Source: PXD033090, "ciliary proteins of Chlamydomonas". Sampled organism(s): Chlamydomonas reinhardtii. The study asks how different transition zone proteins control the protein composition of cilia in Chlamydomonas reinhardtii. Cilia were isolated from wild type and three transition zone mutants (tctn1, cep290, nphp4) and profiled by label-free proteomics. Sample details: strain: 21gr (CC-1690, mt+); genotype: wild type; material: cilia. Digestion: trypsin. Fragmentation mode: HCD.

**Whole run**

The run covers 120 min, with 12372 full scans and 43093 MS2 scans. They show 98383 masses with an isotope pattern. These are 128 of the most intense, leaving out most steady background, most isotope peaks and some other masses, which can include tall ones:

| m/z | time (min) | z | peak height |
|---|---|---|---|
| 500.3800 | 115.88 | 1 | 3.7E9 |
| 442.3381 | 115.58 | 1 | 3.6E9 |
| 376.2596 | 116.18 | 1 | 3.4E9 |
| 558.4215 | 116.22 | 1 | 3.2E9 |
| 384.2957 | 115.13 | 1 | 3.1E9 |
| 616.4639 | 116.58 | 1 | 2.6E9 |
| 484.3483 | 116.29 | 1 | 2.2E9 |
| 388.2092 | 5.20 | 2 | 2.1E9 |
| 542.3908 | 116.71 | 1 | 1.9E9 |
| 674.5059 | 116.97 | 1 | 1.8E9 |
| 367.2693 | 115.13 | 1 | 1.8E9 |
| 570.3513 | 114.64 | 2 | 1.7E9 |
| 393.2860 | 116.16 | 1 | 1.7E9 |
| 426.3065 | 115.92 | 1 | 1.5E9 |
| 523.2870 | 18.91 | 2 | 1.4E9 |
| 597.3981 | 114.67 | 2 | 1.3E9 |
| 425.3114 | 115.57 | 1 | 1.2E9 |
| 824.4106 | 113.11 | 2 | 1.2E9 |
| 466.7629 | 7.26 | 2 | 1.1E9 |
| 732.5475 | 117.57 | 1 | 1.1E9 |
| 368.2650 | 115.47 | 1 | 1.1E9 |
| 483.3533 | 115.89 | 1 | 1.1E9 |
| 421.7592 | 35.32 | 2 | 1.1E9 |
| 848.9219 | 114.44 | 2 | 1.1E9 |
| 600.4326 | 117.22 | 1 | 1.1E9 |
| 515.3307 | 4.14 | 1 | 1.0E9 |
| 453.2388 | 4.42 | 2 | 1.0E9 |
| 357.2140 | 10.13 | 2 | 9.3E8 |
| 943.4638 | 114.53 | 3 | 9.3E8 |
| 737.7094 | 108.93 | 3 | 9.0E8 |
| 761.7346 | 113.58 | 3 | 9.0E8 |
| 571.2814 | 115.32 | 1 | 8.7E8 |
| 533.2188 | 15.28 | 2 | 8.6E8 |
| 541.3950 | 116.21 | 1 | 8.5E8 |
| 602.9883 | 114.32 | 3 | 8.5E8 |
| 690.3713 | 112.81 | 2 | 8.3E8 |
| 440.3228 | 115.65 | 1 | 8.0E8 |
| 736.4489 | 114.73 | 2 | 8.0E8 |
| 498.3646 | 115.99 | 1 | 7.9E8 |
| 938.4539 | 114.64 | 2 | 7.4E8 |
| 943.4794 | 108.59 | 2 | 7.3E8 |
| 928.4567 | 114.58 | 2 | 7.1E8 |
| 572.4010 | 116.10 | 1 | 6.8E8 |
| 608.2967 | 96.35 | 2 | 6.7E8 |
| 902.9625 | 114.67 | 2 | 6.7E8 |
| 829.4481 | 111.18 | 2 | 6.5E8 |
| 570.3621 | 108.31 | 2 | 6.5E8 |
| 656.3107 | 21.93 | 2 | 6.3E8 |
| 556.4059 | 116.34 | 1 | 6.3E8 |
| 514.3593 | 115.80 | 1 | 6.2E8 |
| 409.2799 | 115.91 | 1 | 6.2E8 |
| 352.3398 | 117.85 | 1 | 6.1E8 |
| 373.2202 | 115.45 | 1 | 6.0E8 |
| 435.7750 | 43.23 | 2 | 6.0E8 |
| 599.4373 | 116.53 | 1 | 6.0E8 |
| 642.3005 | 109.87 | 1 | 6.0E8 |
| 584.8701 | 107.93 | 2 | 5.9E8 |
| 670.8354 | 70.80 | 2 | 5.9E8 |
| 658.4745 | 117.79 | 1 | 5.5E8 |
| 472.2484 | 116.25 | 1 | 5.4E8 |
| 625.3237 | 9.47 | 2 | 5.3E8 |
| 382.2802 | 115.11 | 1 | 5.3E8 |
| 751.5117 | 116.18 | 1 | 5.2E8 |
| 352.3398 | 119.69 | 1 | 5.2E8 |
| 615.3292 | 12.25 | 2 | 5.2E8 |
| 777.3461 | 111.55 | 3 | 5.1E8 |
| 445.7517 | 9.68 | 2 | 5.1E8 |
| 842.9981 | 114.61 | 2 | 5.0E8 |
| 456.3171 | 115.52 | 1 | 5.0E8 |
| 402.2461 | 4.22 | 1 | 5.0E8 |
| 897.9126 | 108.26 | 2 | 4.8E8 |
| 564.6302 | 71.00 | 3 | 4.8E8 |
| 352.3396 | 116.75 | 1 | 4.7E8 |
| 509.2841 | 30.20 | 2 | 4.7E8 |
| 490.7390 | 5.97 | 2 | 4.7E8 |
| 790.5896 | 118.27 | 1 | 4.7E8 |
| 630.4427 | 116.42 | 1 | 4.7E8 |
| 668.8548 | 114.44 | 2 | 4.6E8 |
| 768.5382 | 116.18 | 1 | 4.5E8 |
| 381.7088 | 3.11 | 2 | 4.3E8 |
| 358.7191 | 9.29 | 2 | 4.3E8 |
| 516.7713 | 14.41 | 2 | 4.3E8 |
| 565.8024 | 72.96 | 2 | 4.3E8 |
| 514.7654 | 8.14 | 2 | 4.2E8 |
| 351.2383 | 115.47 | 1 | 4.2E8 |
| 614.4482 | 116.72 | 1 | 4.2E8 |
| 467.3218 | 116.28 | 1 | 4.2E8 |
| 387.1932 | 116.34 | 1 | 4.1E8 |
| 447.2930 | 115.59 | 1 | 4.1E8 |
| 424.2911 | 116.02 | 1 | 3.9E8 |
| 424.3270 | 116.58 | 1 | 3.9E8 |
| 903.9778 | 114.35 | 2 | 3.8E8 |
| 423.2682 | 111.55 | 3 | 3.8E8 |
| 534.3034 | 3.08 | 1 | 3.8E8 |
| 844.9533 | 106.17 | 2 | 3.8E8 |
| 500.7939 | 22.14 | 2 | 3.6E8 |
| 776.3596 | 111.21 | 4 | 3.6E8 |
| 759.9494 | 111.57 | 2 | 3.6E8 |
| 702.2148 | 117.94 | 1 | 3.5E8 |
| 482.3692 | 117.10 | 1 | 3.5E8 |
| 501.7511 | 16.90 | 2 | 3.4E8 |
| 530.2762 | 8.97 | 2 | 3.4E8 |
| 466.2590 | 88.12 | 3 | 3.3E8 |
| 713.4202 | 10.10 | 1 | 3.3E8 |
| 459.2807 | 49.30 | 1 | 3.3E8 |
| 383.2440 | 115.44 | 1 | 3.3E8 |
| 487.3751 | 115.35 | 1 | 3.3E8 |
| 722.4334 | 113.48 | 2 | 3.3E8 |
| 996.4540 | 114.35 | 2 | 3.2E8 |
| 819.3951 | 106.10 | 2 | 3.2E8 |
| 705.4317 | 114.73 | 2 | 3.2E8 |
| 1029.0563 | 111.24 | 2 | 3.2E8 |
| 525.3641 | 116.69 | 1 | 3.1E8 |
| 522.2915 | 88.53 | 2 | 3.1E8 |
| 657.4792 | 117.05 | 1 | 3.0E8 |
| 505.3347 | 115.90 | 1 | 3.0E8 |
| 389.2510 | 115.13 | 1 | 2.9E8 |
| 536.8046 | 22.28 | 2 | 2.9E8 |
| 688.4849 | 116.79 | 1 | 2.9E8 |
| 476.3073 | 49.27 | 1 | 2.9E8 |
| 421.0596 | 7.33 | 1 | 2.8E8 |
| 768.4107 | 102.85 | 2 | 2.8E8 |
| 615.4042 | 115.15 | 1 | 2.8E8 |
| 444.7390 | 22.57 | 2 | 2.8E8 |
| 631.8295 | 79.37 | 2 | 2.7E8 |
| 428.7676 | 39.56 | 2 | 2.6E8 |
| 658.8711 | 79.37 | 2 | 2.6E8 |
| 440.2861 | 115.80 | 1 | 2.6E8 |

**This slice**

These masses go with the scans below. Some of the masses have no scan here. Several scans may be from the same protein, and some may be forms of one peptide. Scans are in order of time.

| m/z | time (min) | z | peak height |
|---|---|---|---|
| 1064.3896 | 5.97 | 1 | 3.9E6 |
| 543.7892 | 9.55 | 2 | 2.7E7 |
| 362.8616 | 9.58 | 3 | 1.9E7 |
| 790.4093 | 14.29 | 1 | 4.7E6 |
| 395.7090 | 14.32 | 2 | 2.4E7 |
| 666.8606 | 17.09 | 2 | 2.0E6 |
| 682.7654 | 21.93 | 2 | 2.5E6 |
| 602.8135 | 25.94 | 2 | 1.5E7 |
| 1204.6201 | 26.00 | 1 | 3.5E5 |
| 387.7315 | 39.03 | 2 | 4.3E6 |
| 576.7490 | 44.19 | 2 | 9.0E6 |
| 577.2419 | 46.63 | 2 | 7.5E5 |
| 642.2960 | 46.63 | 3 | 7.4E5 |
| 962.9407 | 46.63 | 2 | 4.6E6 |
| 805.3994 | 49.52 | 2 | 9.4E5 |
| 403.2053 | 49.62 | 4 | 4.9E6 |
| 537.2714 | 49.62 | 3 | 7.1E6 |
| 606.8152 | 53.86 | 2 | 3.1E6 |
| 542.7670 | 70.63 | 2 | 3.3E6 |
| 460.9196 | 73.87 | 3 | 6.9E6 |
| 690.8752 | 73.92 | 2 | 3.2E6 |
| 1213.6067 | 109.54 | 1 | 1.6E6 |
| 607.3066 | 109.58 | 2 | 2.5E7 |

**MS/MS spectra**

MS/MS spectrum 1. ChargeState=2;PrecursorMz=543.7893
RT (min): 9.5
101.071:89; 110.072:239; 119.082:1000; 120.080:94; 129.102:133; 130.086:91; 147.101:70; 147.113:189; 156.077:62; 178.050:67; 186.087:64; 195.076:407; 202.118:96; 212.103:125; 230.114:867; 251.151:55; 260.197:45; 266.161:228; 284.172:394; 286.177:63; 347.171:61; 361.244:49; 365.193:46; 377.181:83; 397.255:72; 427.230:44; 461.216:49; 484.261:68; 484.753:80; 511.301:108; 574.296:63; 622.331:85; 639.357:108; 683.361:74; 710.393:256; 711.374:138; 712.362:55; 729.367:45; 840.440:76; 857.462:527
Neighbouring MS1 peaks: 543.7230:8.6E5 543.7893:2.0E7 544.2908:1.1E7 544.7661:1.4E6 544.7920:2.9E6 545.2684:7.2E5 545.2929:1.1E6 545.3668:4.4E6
Rank 1: TQFAQNLHK (0.99)
Source protein: Dynein gamma chain, flagellar outer arm (ODA2, Q39575)
Identified fragments:
147.113,y1
284.172,y2
397.255,y3
511.301,y4
639.357,y5
710.393,y6
857.462,y7
230.114,b2
377.181,b3
129.102,y1-H2O
130.086,y1-NH3
266.161,y2-H2O
622.331,y5-NH3
840.440,y7-NH3
484.753,y8-NH3 2+
212.103,b2-H2O
202.118,a2
251.151,internal-LH
347.171,internal-QFA
365.193,internal-NLH
427.230,internal-AQNL
461.216,internal-FAQN
101.071,Q immonium
110.072,H immonium
120.080,F immonium

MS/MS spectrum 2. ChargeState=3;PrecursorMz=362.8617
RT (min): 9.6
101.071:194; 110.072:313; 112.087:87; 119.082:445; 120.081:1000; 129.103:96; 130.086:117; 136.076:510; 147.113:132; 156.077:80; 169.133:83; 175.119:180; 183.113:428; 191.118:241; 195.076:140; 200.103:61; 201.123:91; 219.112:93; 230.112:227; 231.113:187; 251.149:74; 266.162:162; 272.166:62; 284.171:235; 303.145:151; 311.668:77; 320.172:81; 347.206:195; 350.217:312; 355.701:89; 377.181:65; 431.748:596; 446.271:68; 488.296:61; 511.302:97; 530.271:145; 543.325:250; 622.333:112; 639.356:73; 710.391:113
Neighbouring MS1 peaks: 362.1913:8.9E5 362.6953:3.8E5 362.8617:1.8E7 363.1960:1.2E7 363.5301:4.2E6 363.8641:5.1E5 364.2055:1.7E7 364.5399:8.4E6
The same neutral mass as scan 1, at another charge and at about the same time. Shared peaks include that scan's b2, b3, y1, y2, y4, y5 and y6.
Rank 1: TQFAQNLHK (0.99)
Source protein: Dynein gamma chain, flagellar outer arm (ODA2, Q39575)
Identified fragments:
147.113,y1
284.171,y2
511.302,y4
639.356,y5
710.391,y6
355.701,y6 2+
230.112,b2
377.181,b3
129.103,y1-H2O
130.086,y1-NH3
266.162,y2-H2O
622.333,y5-NH3
311.668,y5-NH3 2+
101.071,Q immonium
110.072,H immonium
120.081,F immonium

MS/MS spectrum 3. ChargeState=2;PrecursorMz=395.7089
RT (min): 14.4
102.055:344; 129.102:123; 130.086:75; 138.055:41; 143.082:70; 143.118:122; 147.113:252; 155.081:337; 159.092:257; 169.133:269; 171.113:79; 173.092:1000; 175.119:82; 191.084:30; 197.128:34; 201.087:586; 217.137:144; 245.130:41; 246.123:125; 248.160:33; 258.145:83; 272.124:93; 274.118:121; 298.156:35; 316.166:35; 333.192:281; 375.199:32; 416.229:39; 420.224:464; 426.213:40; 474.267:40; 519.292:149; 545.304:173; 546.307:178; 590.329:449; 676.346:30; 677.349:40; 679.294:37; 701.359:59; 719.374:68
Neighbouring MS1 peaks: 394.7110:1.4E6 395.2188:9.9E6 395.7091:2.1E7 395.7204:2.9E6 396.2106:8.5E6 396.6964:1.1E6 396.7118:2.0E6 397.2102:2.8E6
Rank 1: AEAVSWK (0.99)
Source protein: Dynein gamma chain, flagellar outer arm (ODA2, Q39575)
Identified fragments:
147.113,y1
333.192,y2
420.224,y3
519.292,y4
590.329,y5
719.374,y6
201.087,b2
272.124,b3
129.102,y1-H2O
130.086,y1-NH3
316.166,y2-NH3
701.359,y6-H2O
173.092,a2
143.118,internal-AV-CO
171.113,internal-AV
246.123,internal-SW-CO
258.145,internal-AVS
274.118,internal-SW
102.055,E immonium
159.092,W immonium

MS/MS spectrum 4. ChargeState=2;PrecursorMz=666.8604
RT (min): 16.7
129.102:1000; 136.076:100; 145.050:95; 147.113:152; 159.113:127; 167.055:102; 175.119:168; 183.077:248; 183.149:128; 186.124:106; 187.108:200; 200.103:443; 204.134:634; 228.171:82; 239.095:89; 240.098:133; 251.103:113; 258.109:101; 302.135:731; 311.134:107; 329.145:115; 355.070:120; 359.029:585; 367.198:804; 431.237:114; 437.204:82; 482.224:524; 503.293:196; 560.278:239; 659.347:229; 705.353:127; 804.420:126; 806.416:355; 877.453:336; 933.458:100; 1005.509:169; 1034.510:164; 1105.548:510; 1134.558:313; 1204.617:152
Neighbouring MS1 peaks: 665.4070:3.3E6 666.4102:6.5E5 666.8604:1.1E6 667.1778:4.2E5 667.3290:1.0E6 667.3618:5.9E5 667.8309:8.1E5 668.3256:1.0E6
Rank 1: KVATEVSDNLTR (0.99)
Source protein: Dynein gamma chain, flagellar outer arm (ODA2, Q39575)
Identified fragments:
175.119,y1
503.293,y4
705.353,y6
804.420,y7
933.458,y8
1034.510,y9
1105.548,y10
1204.617,y11
228.171,b2

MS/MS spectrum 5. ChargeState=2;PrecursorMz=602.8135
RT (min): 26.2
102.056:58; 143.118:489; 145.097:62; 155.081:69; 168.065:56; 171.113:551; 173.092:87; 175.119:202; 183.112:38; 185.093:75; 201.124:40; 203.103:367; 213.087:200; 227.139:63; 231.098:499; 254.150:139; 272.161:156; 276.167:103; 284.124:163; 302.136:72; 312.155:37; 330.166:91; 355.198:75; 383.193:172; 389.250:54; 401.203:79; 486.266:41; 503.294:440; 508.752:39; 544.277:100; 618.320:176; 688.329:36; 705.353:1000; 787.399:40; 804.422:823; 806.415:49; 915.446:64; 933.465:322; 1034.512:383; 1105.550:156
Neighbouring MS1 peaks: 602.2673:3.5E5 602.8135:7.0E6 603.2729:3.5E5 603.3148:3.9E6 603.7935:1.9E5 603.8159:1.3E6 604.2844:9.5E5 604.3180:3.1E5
Against scan 4, the neutral mass is about 128.09 Da lighter. The peaks in common include scan 4's y1, y4, y6, y7, y8, y9 and y10.
Rank 1: VATEVSDNLTR (0.99)
Source protein: Dynein gamma chain, flagellar outer arm (ODA2, Q39575)
Identified fragments:
175.119,y1
276.167,y2
389.250,y3
503.294,y4
618.320,y5
705.353,y6
804.422,y7
933.465,y8
1034.512,y9
1105.550,y10
171.113,b2
272.161,b3
401.203,b4
486.266,y4-NH3
688.329,y6-NH3
787.399,y7-NH3
915.446,y8-H2O
508.752,y9-H2O 2+
544.277,y10-H2O 2+
254.150,b3-H2O
383.193,b4-H2O
143.118,a2
145.097,internal-AT-CO
155.081,internal-AT-H2O
173.092,internal-AT
203.103,internal-TE-CO
213.087,internal-TE-H2O
231.098,internal-TE
284.124,internal-ATE-H2O
302.136,internal-ATE
312.155,internal-TEV-H2O
330.166,internal-TEV
102.056,E immonium

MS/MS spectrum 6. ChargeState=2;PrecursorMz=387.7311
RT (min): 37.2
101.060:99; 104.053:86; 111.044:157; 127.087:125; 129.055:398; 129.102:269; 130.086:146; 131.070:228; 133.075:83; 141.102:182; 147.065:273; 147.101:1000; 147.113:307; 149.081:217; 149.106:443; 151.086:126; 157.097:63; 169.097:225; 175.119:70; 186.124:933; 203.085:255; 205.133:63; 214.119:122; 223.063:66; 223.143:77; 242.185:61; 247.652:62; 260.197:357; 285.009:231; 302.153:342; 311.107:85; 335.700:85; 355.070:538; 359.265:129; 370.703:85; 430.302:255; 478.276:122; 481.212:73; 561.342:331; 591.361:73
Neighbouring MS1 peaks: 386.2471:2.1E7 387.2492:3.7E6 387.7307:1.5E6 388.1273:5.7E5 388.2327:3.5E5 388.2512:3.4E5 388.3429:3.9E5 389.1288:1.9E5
Rank 1: NVMAVLK (0.99)
Source protein: Dynein gamma chain, flagellar outer arm (ODA2, Q39575)
Identified fragments:
147.113,y1
260.197,y2
359.265,y3
430.302,y4
561.342,y5
214.119,b2
129.102,y1-H2O
130.086,y1-NH3
242.185,y2-H2O
186.124,a2
302.153,internal-VMA
104.053,M immonium

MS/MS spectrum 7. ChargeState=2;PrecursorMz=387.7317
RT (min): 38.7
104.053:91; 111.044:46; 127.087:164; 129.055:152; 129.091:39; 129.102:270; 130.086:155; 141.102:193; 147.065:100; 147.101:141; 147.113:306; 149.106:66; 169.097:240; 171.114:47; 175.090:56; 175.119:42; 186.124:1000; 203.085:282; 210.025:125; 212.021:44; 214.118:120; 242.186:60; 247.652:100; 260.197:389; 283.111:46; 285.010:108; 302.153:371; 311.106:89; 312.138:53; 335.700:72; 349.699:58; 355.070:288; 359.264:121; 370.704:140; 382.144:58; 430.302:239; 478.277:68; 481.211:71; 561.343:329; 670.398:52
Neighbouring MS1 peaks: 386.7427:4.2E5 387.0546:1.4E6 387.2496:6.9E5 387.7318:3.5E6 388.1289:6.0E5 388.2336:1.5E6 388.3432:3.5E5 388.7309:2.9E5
The same precursor as scan 6, but 2 min later. The peaks in common include that scan's b2, y1, y2, y3, y4 and y5.
Rank 1: NVMAVLK (0.99)
Source protein: Dynein gamma chain, flagellar outer arm (ODA2, Q39575)
Identified fragments:
147.113,y1
260.197,y2
359.264,y3
430.302,y4
561.343,y5
214.118,b2
129.102,y1-H2O
130.086,y1-NH3
242.186,y2-H2O
186.124,a2
171.114,internal-AV
175.090,internal-MA-CO
203.085,internal-MA
302.153,internal-VMA
104.053,M immonium

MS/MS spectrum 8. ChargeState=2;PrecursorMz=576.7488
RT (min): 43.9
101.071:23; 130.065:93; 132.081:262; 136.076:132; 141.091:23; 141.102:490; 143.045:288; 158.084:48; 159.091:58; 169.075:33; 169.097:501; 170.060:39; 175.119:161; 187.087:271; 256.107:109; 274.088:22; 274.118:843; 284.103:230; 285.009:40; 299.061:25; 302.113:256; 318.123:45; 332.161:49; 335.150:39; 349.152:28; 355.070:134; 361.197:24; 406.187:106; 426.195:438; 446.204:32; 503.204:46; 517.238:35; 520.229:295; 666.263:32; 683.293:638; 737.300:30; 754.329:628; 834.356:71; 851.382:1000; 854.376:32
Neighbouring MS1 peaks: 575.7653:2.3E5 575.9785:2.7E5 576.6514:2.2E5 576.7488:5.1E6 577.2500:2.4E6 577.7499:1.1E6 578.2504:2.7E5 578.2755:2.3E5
Rank 1: DWPAYNAC[Carbamidomethyl]R (0.99)
Source protein: Dynein gamma chain, flagellar outer arm (ODA2, Q39575)
Identified fragments:
175.119,y1
335.150,y2
406.187,y3
520.229,y4
683.293,y5
754.329,y6
851.382,y7
426.195,y7 2+
302.113,b2
318.123,y2-NH3
503.204,y4-NH3
666.263,y5-NH3
737.300,y6-NH3
834.356,y7-NH3
284.103,b2-H2O
274.118,a2
141.102,internal-PA-CO
169.097,internal-PA
332.161,internal-PAY
349.152,internal-AYN
446.204,internal-PAYN
517.238,internal-PAYNA
136.076,Y immonium
159.091,W immonium

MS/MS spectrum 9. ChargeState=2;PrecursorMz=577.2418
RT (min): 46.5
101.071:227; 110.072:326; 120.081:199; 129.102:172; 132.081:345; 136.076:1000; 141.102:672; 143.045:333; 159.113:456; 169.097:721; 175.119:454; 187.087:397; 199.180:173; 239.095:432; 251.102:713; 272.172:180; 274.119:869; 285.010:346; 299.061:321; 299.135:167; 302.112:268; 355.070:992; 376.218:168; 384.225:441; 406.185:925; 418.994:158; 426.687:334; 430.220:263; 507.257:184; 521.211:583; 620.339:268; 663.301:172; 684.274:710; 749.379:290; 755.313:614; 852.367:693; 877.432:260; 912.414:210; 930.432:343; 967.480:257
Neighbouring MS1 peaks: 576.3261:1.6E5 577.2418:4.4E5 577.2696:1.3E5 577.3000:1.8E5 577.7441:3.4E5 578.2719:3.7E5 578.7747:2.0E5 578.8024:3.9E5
Relative to scan 8, the neutral mass is about 0.99 Da heavier. Recurring here: that scan's b2, y1 and y3. Moved by the same mass, divided by the ion's charge: that scan's y4 to 521.211, y5 to 684.274, y6 to 755.313, y7 to 852.367, y7 2+ to 426.687.
Rank 1: DWPAYN[Deamidated]AC[Carbamidomethyl]R (0.99)
Source protein: Dynein gamma chain, flagellar outer arm (ODA2, Q39575)
Identified fragments:
175.119,y1
406.185,y3
521.211,y4
684.274,y5
755.313,y6
852.367,y7
426.687,y7 2+
302.112,b2
274.119,a2
136.076,Y immonium

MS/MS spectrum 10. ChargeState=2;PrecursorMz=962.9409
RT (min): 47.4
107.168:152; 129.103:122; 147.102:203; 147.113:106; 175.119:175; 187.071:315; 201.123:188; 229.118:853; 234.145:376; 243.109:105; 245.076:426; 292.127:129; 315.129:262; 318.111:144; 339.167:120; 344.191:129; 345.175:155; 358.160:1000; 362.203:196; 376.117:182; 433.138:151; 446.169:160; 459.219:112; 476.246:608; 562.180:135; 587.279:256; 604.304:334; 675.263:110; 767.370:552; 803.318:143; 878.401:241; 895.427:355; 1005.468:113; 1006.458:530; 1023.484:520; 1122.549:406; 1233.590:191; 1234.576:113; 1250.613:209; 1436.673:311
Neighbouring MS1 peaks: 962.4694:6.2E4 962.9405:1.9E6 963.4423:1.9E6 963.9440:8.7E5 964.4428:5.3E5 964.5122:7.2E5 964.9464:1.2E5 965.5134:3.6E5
Rank 1: IDEMGEQVQQYQNQSK (0.99)
Source protein: Dynein gamma chain, flagellar outer arm (ODA2, Q39575)
Identified fragments:
147.113,y1
234.145,y2
362.203,y3
476.246,y4
604.304,y5
767.370,y6
895.427,y7
1023.484,y8
1122.549,y9
1250.613,y10
1436.673,y12
229.118,b2
358.160,b3
675.263,b6
803.318,b7
129.103,y1-H2O
344.191,y3-H2O
345.175,y3-NH3
459.219,y4-NH3
587.279,y5-NH3
878.401,y7-NH3
1005.468,y8-H2O
1006.458,y8-NH3
1233.590,y10-NH3
201.123,a2
187.071,internal-GE
243.109,internal-QN
245.076,internal-DE
292.127,internal-QY
315.129,internal-GEQ
318.111,internal-EMG
376.117,internal-DEM
433.138,internal-DEMG
446.169,internal-MGEQ

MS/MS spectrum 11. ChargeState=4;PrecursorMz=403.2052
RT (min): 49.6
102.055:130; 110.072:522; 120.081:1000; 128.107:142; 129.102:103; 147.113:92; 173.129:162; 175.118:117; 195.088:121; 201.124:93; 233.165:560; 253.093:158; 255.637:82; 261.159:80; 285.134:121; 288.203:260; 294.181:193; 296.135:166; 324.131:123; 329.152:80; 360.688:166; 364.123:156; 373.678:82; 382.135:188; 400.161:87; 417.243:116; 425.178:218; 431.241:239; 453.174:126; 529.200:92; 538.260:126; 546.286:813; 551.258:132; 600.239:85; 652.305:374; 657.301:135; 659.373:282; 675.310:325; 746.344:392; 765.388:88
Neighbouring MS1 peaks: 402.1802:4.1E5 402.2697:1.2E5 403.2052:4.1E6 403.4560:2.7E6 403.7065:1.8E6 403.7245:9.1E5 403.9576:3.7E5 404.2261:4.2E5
Rank 1: VTGHELNLAEDHFK (0.90)
Source protein: Dynein gamma chain, flagellar outer arm (ODA2, Q39575)
Identified fragments:
147.113,y1
294.181,y2
431.241,y3
675.310,y5
746.344,y6
373.678,y6 2+
201.124,b2
129.102,y1-H2O
657.301,y5-H2O
329.152,y5-H2O 2+
173.129,a2
296.135,internal-TGH
324.131,internal-GHE
364.123,internal-EDH-H2O
382.135,internal-EDH
400.161,internal-DHF
425.178,internal-TGHE
453.174,internal-AEDH
102.055,E immonium
110.072,H immonium
120.081,F immonium

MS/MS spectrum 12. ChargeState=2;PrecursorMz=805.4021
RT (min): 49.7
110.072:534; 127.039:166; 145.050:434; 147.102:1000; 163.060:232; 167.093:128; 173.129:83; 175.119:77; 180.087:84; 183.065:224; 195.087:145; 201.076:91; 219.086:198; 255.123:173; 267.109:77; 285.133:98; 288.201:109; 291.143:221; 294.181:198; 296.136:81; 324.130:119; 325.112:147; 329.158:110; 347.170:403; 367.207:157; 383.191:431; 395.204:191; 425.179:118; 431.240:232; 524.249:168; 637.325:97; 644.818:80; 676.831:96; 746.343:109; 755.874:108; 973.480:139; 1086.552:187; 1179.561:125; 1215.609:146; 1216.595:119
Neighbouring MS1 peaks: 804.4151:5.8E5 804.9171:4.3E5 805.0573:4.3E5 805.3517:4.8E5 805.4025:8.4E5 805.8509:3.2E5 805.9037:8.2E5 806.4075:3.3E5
Same neutral mass as scan 11, at another charge and at about the same time. Shared peaks include scan 11's y2, y3 and y6.
Rank 1: VTGHELNLAEDHFK (0.99)
Source protein: Dynein gamma chain, flagellar outer arm (ODA2, Q39575)
Identified fragments:
294.181,y2
431.240,y3
746.343,y6
973.480,y8
1086.552,y9
1215.609,y10
676.831,y11 2+
755.874,y13 2+
395.204,b4
524.249,b5
637.325,b6
1179.561,b11
173.129,a2
367.207,a4
296.136,internal-TGH
324.130,internal-GHE
425.179,internal-TGHE
110.072,H immonium

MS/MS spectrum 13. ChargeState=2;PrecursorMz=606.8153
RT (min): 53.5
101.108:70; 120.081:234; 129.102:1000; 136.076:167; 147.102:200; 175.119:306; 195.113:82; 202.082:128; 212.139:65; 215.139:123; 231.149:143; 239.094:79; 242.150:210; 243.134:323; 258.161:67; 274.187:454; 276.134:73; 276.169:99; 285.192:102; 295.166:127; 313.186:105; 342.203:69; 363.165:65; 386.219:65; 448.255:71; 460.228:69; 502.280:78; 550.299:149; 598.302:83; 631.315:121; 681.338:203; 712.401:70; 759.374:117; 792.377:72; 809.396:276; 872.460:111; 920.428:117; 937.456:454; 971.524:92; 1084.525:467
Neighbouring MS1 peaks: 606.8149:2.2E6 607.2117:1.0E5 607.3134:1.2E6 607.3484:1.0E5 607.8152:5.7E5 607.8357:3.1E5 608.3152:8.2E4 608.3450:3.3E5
Rank 1: KFQQMFEVR (0.99)
Source protein: Dynein gamma chain, flagellar outer arm (ODA2, Q39575)
Identified fragments:
175.119,y1
274.187,y2
550.299,y4
681.338,y5
809.396,y6
937.456,y7
1084.525,y8
276.169,b2
920.428,y7-NH3
460.228,y7-H2O 2+
258.161,b2-H2O
386.219,b3-H2O
101.108,a1
598.302,p-NH3 2+
276.134,internal-FQ
120.081,F immonium

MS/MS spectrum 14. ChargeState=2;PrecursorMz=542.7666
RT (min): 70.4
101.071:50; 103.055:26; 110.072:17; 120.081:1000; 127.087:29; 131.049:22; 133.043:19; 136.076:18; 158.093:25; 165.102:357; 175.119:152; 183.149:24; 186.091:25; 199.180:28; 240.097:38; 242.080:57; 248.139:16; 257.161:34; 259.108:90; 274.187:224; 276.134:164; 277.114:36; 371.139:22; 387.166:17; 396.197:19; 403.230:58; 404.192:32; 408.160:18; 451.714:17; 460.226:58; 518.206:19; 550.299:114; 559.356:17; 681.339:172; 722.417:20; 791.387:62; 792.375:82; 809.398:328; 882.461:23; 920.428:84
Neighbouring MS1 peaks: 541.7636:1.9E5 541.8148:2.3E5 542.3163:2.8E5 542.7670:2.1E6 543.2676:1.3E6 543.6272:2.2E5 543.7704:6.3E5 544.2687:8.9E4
Relative to scan 13, the neutral mass is about 128.10 Da lighter. The peaks in common include scan 13's y1, y2, y4, y5 and y6.
Rank 1: FQQMFEVR (0.99)
Source protein: Dynein gamma chain, flagellar outer arm (ODA2, Q39575)
Identified fragments:
175.119,y1
274.187,y2
403.230,y3
550.299,y4
681.339,y5
809.398,y6
276.134,b2
404.192,b3
158.093,y1-NH3
257.161,y2-NH3
791.387,y6-H2O
792.375,y6-NH3
396.197,y6-H2O 2+
920.428,y7-NH3
460.226,y7-H2O 2+
259.108,b2-NH3
387.166,b3-NH3
518.206,b4-NH3
248.139,a2
408.160,internal-MFE
101.071,Q immonium
120.081,F immonium

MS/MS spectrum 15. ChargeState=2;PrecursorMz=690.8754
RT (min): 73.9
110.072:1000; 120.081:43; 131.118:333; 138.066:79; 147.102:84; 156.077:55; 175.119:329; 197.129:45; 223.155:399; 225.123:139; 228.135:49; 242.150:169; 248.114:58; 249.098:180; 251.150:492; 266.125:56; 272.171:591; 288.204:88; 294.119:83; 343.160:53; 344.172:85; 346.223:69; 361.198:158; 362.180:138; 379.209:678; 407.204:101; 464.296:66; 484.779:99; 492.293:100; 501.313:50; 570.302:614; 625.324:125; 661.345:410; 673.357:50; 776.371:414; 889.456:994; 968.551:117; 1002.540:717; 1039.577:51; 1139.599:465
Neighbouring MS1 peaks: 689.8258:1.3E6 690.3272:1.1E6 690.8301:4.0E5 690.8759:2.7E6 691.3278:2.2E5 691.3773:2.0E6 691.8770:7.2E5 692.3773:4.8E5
Rank 1: LQHLLDC[Carbamidomethyl]NVLR (0.99)
Source protein: Dynein gamma chain, flagellar outer arm (ODA2, Q39575)
Identified fragments:
175.119,y1
288.204,y2
501.313,y4
661.345,y5
776.371,y6
889.456,y7
1002.540,y8
1139.599,y9
570.302,y9 2+
242.150,b2
379.209,b3
492.293,b4
625.324,y10-H2O 2+
225.123,b2-NH3
361.198,b3-H2O
362.180,b3-NH3
464.296,a4
223.155,internal-HL-CO
251.150,internal-HL
266.125,internal-QH
110.072,H immonium

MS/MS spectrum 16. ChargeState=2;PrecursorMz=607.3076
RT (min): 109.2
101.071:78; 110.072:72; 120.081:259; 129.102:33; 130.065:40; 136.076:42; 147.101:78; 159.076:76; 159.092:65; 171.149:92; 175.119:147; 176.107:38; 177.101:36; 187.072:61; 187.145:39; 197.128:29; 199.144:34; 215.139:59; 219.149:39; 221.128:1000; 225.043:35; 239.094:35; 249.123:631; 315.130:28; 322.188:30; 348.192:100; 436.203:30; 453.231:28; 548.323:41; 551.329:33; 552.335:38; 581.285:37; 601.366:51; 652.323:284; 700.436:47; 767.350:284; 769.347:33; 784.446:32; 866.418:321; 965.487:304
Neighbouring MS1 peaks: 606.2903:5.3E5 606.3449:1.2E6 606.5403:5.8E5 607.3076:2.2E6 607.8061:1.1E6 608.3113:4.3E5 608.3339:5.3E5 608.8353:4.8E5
Rank 1: TFVVDAQMFR (0.99)
Source protein: Dynein gamma chain, flagellar outer arm (ODA2, Q39575)
Identified fragments:
175.119,y1
322.188,y2
453.231,y3
581.285,y4
652.323,y5
767.350,y6
866.418,y7
965.487,y8
249.123,b2
348.192,b3
436.203,y3-NH3
221.128,a2
159.076,internal-DA-CO
171.149,internal-VV-CO
187.072,internal-DA
199.144,internal-VV
315.130,internal-DAQ
101.071,Q immonium
120.081,F immonium

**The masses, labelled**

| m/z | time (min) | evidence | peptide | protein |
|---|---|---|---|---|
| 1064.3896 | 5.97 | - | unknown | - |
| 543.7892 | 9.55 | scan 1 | TQFAQNLHK | ODA2 |
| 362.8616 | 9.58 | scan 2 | TQFAQNLHK | ODA2 |
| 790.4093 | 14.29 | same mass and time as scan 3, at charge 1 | AEAVSWK | ODA2 |
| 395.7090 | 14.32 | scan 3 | AEAVSWK | ODA2 |
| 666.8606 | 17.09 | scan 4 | KVATEVSDNLTR | ODA2 |
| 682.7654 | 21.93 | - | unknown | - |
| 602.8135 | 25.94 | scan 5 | VATEVSDNLTR | ODA2 |
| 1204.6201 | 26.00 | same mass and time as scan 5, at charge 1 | VATEVSDNLTR | ODA2 |
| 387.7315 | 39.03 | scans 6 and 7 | NVMAVLK | ODA2 |
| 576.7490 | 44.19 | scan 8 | DWPAYNAC[Carbamidomethyl]R | ODA2 |
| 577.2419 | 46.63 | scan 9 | DWPAYN[Deamidated]AC[Carbamidomethyl]R | ODA2 |
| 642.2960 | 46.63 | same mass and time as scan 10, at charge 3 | IDEMGEQVQQYQNQSK | ODA2 |
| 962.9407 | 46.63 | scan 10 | IDEMGEQVQQYQNQSK | ODA2 |
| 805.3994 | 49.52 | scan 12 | VTGHELNLAEDHFK | ODA2 |
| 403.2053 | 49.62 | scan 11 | VTGHELNLAEDHFK | ODA2 |
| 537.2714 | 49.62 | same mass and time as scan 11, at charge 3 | VTGHELNLAEDHFK | ODA2 |
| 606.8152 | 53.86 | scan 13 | KFQQMFEVR | ODA2 |
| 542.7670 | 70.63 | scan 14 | FQQMFEVR | ODA2 |
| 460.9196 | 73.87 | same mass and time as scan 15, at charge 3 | LQHLLDC[Carbamidomethyl]NVLR | ODA2 |
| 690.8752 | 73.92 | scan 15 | LQHLLDC[Carbamidomethyl]NVLR | ODA2 |
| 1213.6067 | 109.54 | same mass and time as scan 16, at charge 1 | TFVVDAQMFR | ODA2 |
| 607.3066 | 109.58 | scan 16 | TFVVDAQMFR | ODA2 |

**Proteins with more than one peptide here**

- Scans 1, 2, 3, 4, 5, 6, 7, 8, 9, 10, 11, 12, 13, 14, 15 and 16: 12 peptides of Dynein gamma chain, flagellar outer arm (ODA2, Q39575). These scans cover residues 1049-1064, 1095-1101, 1151-1162, 1177-1186, 1209-1217, 1280-1295, 1302-1310 and 1342-1366 of its 4485 residues.